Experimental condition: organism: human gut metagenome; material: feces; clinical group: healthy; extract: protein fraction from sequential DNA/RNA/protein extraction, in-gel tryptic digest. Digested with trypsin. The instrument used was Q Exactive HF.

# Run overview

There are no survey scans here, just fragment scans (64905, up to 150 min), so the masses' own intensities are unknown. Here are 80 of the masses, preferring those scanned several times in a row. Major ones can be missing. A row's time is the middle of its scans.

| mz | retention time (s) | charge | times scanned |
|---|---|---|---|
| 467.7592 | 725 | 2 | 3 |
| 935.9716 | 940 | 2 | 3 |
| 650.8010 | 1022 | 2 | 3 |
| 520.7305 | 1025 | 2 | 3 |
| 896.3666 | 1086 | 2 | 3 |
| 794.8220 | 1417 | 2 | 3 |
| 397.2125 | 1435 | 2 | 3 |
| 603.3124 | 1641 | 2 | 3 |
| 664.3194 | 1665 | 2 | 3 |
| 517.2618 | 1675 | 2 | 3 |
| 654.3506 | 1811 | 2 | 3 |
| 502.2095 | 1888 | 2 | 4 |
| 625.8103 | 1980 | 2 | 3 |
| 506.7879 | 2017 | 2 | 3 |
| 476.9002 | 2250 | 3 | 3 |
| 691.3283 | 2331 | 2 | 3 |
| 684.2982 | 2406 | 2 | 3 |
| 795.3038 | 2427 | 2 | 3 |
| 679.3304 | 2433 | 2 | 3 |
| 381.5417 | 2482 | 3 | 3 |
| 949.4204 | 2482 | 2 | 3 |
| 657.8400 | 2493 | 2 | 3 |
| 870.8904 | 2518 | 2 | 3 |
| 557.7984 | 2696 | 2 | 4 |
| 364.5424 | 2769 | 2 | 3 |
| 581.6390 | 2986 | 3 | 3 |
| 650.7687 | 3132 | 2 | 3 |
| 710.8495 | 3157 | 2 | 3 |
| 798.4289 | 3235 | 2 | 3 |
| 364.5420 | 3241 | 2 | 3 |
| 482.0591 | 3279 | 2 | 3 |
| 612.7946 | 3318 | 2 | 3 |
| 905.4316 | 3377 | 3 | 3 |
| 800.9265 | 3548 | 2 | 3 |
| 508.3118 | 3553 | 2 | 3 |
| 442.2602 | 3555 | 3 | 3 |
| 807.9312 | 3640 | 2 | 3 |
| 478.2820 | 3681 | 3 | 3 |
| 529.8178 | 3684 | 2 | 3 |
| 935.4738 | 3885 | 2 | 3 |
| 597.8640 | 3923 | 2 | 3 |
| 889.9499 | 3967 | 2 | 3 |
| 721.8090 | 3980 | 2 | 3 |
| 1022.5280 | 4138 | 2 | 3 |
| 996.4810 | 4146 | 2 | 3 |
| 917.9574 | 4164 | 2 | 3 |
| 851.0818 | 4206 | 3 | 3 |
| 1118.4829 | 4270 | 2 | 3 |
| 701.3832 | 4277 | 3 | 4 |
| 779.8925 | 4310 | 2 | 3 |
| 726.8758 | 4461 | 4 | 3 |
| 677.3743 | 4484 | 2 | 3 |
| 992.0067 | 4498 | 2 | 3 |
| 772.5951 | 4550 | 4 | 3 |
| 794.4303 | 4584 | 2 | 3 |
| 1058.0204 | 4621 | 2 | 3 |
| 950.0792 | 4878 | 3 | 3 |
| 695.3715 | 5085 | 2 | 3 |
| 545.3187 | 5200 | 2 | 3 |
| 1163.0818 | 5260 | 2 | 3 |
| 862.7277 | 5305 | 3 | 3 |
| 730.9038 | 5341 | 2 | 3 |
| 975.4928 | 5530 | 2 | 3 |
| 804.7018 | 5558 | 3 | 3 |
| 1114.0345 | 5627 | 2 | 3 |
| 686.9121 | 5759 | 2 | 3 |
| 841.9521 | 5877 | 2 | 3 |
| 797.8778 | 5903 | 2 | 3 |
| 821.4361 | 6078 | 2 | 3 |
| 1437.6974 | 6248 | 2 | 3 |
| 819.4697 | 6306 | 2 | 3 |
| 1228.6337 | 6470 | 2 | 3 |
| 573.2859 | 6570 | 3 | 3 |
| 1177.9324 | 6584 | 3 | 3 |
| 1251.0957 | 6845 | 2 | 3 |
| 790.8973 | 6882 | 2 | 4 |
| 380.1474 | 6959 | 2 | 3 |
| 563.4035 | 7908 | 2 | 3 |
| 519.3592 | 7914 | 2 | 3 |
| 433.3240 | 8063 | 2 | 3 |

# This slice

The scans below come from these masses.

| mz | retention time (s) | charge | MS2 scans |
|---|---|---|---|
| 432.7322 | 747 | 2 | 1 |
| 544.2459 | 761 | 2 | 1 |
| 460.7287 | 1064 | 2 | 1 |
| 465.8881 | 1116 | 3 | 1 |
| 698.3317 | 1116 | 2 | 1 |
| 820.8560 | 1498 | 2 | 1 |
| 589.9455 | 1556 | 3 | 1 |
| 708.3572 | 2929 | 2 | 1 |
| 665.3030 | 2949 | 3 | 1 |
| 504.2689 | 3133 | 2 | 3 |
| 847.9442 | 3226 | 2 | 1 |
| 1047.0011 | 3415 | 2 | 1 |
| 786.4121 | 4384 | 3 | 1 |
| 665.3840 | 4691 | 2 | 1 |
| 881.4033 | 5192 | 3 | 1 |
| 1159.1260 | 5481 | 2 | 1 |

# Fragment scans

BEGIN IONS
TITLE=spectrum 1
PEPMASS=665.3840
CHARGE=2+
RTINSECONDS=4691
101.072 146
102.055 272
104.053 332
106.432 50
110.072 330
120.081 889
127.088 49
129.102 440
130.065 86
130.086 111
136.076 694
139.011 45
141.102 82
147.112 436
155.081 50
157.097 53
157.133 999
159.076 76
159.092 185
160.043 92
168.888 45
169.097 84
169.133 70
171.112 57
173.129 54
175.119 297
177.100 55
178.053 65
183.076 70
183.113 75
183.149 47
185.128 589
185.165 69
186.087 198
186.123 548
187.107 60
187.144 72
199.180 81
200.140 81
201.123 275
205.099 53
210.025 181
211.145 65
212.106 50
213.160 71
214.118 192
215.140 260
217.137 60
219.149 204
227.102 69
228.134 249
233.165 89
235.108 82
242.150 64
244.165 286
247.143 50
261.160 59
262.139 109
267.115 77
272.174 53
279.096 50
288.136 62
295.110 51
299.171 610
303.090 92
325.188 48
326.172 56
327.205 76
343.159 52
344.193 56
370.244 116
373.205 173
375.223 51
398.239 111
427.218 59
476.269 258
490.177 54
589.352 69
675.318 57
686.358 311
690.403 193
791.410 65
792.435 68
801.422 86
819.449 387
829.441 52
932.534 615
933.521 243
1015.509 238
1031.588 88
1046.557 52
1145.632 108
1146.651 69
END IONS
Interpreted peaks:
147.112,y1 +K
262.139,y2 +D
375.223,y3 +L
476.269,y4 +T
589.352,y5 +I
690.403,y6 +T
819.449,y7 +E
932.534,y8 +L
1031.588,y9 +V
1145.632,y10 +N
185.128,b2 +AI
299.171,b3 +N
398.239,b4 +V
129.102,y1-H2O
130.086,y1-NH3
801.422,y7-H2O
157.133,a2
370.244,a4
327.205,internal INV
102.055,imm(E)
Sequences that fit: {"AINVLETITLDK": "99%"}

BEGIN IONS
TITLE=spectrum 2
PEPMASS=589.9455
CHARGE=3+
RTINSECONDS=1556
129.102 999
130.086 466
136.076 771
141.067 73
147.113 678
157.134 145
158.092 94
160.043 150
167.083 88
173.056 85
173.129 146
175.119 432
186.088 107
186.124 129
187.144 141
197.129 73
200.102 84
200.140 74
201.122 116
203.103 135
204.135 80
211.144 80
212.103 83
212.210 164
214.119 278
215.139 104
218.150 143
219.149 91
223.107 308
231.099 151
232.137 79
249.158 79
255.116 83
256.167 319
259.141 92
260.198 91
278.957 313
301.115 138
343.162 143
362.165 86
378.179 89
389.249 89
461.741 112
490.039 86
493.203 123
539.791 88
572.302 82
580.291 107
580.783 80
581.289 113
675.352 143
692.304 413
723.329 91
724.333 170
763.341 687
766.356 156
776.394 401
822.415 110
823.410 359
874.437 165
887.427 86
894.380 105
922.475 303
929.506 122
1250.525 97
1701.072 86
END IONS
Interpreted peaks:
147.113,y1 +K
218.150,y2 +A
378.179,y3 +C[Carbamidomethyl]
493.203,y4 +D
692.304,y6 +AQ
763.341,y7 +A
894.380,y8 +M
675.352,b6
874.437,b8 +AQ
129.102,y1-H2O
130.086,y1-NH3
200.140,y2-H2O
201.122,y2-NH3
136.076,imm(Y)
Sequences that fit: {"KNTPYAAQMAAQDC[Carbamidomethyl]AK": "99%"}

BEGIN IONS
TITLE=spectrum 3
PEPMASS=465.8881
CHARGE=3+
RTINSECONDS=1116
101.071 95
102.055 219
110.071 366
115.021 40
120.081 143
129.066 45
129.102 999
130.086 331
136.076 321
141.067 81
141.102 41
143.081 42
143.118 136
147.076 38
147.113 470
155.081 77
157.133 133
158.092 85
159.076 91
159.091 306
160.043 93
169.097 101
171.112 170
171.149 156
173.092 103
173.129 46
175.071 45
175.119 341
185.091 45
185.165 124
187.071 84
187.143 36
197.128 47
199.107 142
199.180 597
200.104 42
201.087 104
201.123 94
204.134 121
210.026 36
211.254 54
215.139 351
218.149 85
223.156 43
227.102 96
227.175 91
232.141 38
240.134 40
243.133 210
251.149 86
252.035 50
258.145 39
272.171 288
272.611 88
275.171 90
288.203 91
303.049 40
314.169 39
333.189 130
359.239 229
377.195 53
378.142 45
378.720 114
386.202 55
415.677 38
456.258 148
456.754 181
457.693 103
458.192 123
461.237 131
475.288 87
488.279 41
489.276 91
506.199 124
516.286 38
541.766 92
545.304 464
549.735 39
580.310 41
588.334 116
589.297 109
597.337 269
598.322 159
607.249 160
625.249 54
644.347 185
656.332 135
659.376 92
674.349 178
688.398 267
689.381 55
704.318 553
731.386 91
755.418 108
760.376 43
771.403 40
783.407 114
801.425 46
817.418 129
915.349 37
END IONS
Interpreted peaks:
175.119,y1 +R
288.203,y2 +L
359.239,y3 +A
488.279,y4 +E
545.304,y5 +G
674.349,y6 +E
771.403,y7 +P
386.202,y7 2+
625.249,b5
158.092,y1-NH3
656.332,y6-H2O
377.195,y7-H2O 2+
378.142,b3-H2O
506.199,b4-H2O
607.249,b5-H2O
102.055,a1
101.071,imm(Q)
110.071,imm(H)
Sequences that fit: {"EEHQTPEGEALR": "99%"}

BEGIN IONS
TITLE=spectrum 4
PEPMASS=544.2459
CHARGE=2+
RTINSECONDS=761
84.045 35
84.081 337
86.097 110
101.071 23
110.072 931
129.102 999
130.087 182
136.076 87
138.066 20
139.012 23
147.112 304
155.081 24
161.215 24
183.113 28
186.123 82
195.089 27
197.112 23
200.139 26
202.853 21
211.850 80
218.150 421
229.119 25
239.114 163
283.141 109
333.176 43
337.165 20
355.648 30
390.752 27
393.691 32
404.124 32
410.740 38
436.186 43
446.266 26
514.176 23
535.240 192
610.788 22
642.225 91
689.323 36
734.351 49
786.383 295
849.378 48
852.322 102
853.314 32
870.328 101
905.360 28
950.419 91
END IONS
Interpreted peaks:
147.112,y1 +K
218.150,y2 +A
333.176,y3 +D
446.266,y4 +L
734.351,y6 +C[Carbamidomethyl]Q
849.378,y7 +D
950.419,y8 +T
239.114,b2 +HT
514.176,b4 +DC[Carbamidomethyl]
642.225,b5 +Q
870.328,b7 +LD
129.102,y1-H2O
130.087,y1-NH3
200.139,y2-H2O
852.322,b7-H2O
853.314,b7-NH3
535.240,precursor-H2O 2+
229.119,internal LD
404.124,internal DC[Carbamidomethyl]Q
84.045,imm(Q-NH3)
84.081,imm(K-NH3)
86.097,imm(L/I)
101.071,imm(Q)
110.072,imm(H)
Sequences that fit: {"HTDC[Carbamidomethyl]QLDAK": "99%"}

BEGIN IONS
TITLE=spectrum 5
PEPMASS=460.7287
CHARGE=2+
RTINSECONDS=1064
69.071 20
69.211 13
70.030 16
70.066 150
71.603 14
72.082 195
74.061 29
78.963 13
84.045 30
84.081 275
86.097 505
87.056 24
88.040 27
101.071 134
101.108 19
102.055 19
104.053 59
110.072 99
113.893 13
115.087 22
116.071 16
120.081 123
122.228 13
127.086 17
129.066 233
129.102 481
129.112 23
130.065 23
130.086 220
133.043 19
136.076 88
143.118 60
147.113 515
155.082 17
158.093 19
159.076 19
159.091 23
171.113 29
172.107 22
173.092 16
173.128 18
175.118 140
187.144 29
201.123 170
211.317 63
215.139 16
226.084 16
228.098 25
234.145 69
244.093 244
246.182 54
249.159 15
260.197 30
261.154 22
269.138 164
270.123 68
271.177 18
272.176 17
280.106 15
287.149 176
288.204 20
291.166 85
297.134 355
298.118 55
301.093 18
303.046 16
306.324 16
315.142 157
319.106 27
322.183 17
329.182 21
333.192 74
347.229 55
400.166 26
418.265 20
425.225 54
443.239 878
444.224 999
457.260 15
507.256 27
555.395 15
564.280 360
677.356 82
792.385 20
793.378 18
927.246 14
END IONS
Interpreted peaks:
147.113,y1 +K
246.182,y2 +V
347.229,y3 +T
507.256,y4 +C[Carbamidomethyl]
564.280,y5 +G
677.356,y6 +I
792.385,y7 +D
129.066,b2 +AG
244.093,b3 +D
129.102,y1-H2O
130.086,y1-NH3
226.084,b3-H2O
101.071,a2
319.106,internal GC[Carbamidomethyl]T
72.082,imm(V)
74.061,imm(T)
84.081,imm(K-NH3)
86.097,imm(L/I)
88.040,imm(D)
101.108,imm(K)
133.043,imm(C(cam))
Sequences that fit: {"AGDIGC[Carbamidomethyl]TVK": "99%"}

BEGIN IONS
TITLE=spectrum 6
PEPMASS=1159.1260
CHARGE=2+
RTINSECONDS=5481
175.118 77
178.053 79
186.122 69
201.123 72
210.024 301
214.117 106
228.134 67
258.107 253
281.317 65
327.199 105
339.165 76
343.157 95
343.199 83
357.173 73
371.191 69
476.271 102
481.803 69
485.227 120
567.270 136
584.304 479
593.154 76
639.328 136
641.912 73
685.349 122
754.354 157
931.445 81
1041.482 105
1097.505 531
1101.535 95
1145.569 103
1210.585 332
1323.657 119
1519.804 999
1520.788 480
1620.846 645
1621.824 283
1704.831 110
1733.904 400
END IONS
Interpreted peaks:
476.271,y4
639.328,y5 +Y
754.354,y6 +D
1097.505,y10
1210.585,y11 +I
1323.657,y12 +L
1519.804,y14 +PV
1620.846,y15 +T
1733.904,y16 +I
258.107,b3 +AAD
371.191,b4 +L
485.227,b5 +N
584.304,b6 +V
567.270,b6-NH3
186.122,internal NV-CO
214.117,internal NV
228.134,internal LN
327.199,internal LNV
343.157,internal DLN
Sequences that fit: {"AADLNVITPVLIGNTADYSEIK": "90%"}

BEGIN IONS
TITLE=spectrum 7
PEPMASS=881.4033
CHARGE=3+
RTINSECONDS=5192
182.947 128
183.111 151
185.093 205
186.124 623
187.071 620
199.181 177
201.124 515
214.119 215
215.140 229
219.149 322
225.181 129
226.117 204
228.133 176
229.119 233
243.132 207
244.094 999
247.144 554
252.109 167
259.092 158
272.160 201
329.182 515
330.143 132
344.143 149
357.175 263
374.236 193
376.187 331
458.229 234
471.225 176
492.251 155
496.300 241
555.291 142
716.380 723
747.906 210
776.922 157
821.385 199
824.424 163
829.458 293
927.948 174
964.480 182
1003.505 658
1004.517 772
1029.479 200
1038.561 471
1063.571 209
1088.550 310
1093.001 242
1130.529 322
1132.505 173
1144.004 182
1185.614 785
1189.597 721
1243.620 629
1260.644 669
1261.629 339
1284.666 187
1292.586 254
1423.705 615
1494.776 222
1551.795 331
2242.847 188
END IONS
Interpreted peaks:
496.300,y4
716.380,y6 +GY
829.458,y7 +I
1088.550,y9 +C[Carbamidomethyl]V
1189.597,y10 +T
1260.644,y11 +A
1423.705,y12 +Y
1494.776,y13 +A
1093.001,y19 2+
187.071,b2 +DA
244.094,b3 +G
357.175,b4 +I
458.229,b5 +T
1243.620,y11-NH3
329.182,a4
272.160,internal GIT
Sequences that fit: {"DAGITPMTMDDAYATC[Carbamidomethyl]VIGYHLAR": "99%"}

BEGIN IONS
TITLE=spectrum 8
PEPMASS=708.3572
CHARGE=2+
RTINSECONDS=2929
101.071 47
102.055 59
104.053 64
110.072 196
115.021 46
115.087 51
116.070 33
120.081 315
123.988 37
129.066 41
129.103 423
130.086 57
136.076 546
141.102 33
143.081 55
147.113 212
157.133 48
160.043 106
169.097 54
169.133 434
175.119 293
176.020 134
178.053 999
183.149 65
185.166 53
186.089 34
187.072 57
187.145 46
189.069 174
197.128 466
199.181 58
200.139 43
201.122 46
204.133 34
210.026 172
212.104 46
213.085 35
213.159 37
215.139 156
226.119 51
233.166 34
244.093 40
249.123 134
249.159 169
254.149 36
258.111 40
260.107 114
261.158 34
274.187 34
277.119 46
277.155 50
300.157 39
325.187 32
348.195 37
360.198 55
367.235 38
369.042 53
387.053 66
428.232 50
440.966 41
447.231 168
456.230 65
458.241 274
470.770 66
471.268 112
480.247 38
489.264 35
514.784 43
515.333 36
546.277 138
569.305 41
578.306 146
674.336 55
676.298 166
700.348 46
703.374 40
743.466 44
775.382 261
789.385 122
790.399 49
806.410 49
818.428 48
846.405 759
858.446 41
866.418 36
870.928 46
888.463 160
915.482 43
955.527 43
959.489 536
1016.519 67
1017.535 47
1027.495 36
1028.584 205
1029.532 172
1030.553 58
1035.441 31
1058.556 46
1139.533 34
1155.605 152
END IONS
Interpreted peaks:
175.119,y1 +R
360.198,y3 +AN
546.277,y4 +W
674.336,y5 +Q
775.382,y6 +T
888.463,y7 +L
1016.519,y8 +Q
143.081,b2 +AA
115.087,a2
101.071,imm(Q)
102.055,imm(E)
Sequences that fit: {"AAAGEQLTQWANR": "90%"}

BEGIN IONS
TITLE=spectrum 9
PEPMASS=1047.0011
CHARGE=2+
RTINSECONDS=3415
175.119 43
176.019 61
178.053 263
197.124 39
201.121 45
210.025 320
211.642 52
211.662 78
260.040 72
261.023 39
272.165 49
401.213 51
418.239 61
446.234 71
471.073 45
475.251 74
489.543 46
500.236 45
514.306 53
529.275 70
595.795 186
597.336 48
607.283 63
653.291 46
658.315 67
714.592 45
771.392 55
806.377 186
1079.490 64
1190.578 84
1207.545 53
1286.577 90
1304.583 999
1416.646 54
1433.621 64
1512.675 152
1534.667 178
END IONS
Interpreted peaks:
607.283,y5
806.377,y7 +AQ
1304.583,y13
1433.621,y14 +E
1534.667,y15 +T
446.234,b5
1286.577,y13-H2O
771.392,b8-H2O
418.239,a5
Sequences that fit: {"IGAFGLTEPGAGTDAQGC[Propionamide]QTK": "35%"}

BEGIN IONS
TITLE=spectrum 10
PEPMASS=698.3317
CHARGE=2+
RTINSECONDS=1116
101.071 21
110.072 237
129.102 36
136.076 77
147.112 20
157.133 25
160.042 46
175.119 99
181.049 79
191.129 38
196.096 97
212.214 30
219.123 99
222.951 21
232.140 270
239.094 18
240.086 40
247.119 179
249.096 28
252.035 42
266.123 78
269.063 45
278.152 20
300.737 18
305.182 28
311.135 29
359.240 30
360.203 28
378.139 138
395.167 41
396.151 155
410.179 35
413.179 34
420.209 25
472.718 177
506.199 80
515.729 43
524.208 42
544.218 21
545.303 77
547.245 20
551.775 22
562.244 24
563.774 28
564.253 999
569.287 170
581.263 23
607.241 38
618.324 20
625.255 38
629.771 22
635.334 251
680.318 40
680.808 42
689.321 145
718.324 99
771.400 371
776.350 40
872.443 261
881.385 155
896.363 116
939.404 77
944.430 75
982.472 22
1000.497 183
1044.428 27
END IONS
The same neutral mass as scan 3, in a different charge state and at about the same time. Recurring here: that scan's b5, y1, y3, y5 and y7.
Interpreted peaks:
175.119,y1 +R
359.240,y3 +AL
545.303,y5 +GE
771.400,y7 +PE
872.443,y8 +T
1000.497,y9 +Q
569.287,y10 2+ +H
396.151,b3 +EEH
524.208,b4 +Q
625.255,b5 +T
378.139,b3-H2O
506.199,b4-H2O
607.241,b5-H2O
689.321,precursor-H2O 2+
395.167,internal EHQ
101.071,imm(Q)
110.072,imm(H)
Sequences that fit: {"EEHQTPEGEALR": "99%"}

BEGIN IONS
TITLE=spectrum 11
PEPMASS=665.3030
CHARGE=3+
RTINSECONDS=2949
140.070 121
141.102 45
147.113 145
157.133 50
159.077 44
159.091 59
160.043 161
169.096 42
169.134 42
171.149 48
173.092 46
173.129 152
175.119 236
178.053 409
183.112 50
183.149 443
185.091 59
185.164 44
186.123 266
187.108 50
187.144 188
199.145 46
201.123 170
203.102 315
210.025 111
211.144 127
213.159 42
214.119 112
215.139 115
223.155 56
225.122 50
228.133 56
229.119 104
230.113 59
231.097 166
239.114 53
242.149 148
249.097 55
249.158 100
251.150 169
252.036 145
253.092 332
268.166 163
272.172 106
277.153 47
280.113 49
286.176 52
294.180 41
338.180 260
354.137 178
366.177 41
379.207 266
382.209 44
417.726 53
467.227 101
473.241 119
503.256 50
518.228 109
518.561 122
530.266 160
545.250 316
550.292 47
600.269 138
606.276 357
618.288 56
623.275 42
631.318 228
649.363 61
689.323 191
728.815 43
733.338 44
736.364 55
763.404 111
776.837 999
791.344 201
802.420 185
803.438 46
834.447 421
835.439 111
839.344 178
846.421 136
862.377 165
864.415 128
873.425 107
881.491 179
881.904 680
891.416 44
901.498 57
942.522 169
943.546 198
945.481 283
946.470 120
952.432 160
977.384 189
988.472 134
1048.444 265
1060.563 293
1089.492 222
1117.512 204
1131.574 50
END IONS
Interpreted peaks:
175.119,y1 +R
338.180,y2 +Y
467.227,y3 +E
606.276,y9 2+
776.837,y12 2+ +PED
881.904,y14 2+ +PI
231.097,b2 +TE
203.102,a2
545.250,internal MREQ
Sequences that fit: {"TEPIPEDMREQAEEYR with an M+1 precursor": "85%"}

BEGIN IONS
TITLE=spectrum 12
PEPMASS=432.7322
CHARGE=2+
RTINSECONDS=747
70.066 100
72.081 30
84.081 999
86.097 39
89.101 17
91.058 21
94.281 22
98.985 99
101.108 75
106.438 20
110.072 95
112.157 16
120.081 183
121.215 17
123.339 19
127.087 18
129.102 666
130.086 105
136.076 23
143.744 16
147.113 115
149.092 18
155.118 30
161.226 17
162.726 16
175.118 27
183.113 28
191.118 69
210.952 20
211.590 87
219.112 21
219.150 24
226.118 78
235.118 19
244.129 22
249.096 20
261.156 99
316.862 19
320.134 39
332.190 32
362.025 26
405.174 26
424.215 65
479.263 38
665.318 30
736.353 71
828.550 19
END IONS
Interpreted peaks:
147.113,y1 +K
261.156,y2 +N
332.190,y3 +A
479.263,y4 +F
665.318,y6 +AD
736.353,y7 +A
129.102,y1-H2O
130.086,y1-NH3
244.129,y2-NH3
183.113,b2-NH3
101.108,a1
424.215,precursor-NH3 2+
405.174,internal AADF
84.081,imm(K-NH3)
120.081,imm(F)
Sequences that fit: {"KAADFANK": "99%"}

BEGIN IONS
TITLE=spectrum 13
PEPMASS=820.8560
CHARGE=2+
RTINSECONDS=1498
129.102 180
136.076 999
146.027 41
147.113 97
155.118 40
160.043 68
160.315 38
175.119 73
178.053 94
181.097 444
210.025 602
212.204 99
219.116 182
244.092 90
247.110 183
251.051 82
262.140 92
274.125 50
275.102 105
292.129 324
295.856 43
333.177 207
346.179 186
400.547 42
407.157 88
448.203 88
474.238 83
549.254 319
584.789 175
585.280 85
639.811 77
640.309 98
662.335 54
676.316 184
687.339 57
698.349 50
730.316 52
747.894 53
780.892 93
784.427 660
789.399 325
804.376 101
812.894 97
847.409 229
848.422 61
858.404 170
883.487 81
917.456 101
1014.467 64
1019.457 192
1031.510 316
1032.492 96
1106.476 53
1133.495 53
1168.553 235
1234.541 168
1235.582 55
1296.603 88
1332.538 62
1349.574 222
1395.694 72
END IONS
Interpreted peaks:
147.113,y1 +K
262.140,y2 +D
333.177,y3 +A
448.203,y4 +D
549.254,y5 +T
662.335,y6 +I
847.409,y8 +GQ
1019.457,y10 +GD
1133.495,y11 +N
1234.541,y12 +T
1349.574,y13 +D
292.129,b2 +YQ
407.157,b3 +D
129.102,y1-H2O
1332.538,y13-NH3
730.316,y14-H2O 2+
275.102,b2-NH3
136.076,imm(Y)
Sequences that fit: {"YQDTNGDGQITDADK": "99%"}

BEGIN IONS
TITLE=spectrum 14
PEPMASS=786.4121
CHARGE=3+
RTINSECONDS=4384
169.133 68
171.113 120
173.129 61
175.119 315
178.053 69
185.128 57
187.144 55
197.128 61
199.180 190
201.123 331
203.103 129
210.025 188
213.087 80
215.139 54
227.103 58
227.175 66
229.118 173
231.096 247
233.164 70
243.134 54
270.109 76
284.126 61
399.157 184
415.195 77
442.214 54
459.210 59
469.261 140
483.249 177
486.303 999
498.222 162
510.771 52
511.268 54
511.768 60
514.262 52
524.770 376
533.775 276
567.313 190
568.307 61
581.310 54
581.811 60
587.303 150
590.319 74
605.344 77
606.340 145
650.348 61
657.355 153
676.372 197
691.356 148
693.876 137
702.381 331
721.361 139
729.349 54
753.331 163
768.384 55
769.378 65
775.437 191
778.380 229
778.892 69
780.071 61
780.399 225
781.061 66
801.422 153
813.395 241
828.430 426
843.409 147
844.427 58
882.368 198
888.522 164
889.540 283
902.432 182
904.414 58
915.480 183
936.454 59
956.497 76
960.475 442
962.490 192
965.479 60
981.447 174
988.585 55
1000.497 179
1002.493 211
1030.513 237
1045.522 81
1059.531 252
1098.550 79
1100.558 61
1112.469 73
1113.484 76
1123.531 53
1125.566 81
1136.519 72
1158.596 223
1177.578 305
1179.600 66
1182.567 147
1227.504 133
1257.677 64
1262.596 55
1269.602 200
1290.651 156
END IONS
Interpreted peaks:
587.303,y5
813.395,y7 +PE
960.475,y8 +F
1059.531,y9 +V
231.096,b2 +ET
1098.550,b10
213.087,b2-H2O
270.109,b3-H2O
590.319,b11-H2O 2+
203.103,a2
780.399,precursor-H2O 3+
Sequences that fit: {"ETGLEKPETLVTVFPEPEDVK": "65%"}

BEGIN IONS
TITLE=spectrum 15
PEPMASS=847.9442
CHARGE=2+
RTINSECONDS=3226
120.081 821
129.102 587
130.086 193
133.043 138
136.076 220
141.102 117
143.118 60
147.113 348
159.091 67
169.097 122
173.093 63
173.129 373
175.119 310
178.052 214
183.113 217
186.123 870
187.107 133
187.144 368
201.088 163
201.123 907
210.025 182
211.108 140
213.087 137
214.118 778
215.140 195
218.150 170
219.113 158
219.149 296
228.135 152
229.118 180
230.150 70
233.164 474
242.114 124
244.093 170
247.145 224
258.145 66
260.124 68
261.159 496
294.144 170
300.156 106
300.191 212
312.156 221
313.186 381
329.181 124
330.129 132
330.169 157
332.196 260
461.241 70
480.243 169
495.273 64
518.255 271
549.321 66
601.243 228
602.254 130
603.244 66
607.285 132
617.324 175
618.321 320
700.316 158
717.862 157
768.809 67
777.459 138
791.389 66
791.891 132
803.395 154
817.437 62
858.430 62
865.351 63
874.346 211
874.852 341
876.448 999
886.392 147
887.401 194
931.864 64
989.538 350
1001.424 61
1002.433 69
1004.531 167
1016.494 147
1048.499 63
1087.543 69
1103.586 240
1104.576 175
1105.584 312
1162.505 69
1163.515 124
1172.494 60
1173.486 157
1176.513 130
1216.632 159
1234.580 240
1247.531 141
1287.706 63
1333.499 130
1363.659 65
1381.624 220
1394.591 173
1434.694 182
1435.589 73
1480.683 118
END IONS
Interpreted peaks:
147.113,y1 +K
480.243,y4 +GFE
876.448,y8
1004.531,y9 +K
1105.584,y10 +T
1363.659,y12 +EE
1434.694,y13 +A
717.862,y13 2+
791.389,y14 2+ +F
261.159,b2 +LF
332.196,b3 +A
461.241,b4 +E
129.102,y1-H2O
130.086,y1-NH3
258.145,y2-H2O
858.430,y8-H2O
1216.632,y11-H2O
233.164,a2
300.156,internal GLE
330.129,internal AEE
120.081,imm(F)
Sequences that fit: {"LFAEETKPGLEGFEK": "90%"}

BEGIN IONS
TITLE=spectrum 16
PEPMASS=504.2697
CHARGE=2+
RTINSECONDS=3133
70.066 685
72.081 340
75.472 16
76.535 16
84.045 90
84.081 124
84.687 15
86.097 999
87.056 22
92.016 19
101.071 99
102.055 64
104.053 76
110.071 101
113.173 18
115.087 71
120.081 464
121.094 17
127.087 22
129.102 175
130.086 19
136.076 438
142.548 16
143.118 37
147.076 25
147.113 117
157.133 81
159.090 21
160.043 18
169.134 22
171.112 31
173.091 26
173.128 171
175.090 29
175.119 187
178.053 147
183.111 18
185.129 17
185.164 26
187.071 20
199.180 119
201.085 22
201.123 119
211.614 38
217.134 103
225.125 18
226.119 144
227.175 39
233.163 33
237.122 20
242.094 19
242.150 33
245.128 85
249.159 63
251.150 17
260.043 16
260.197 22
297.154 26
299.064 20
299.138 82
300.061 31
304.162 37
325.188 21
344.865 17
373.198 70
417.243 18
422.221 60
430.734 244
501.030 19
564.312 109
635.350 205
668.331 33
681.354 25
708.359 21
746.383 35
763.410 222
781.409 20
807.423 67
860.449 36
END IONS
Interpreted peaks:
175.119,y1 +R
304.162,y2 +E
417.243,y3 +I
564.312,y4 +F
635.350,y5 +A
763.410,y6 +Q
430.734,y7 2+ +P
245.128,b2 +FP
746.383,y6-NH3
422.221,y7-NH3 2+
217.134,a2
226.119,internal PQ
297.154,internal PQA
70.066,imm(P)
84.045,imm(E-H2O)
86.097,imm(L/I)
101.071,imm(Q)
102.055,imm(E)
120.081,imm(F)
Sequences that fit: {"FPQAFIER": "99%"}

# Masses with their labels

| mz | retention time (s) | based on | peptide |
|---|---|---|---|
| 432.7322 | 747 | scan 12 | KAADFANK |
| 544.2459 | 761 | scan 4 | HTDC[Carbamidomethyl]QLDAK |
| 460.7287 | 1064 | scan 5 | AGDIGC[Carbamidomethyl]TVK |
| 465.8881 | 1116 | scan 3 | EEHQTPEGEALR |
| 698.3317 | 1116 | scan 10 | EEHQTPEGEALR |
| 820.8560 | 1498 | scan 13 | YQDTNGDGQITDADK |
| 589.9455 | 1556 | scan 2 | KNTPYAAQMAAQDC[Carbamidomethyl]AK |
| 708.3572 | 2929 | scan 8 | AAAGEQLTQWANR |
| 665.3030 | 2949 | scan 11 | TEPIPEDMREQAEEYR with an M+1 precursor |
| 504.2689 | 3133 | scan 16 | FPQAFIER |
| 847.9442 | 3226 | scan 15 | LFAEETKPGLEGFEK |
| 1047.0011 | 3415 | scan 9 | IGAFGLTEPGAGTDAQGC[Propionamide]QTK (only a guess) |
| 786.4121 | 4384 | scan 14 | ETGLEKPETLVTVFPEPEDVK (uncertain) |
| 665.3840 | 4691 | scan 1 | AINVLETITLDK |
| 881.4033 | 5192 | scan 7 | DAGITPMTMDDAYATC[Carbamidomethyl]VIGYHLAR |
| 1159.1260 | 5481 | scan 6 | AADLNVITPVLIGNTADYSEIK |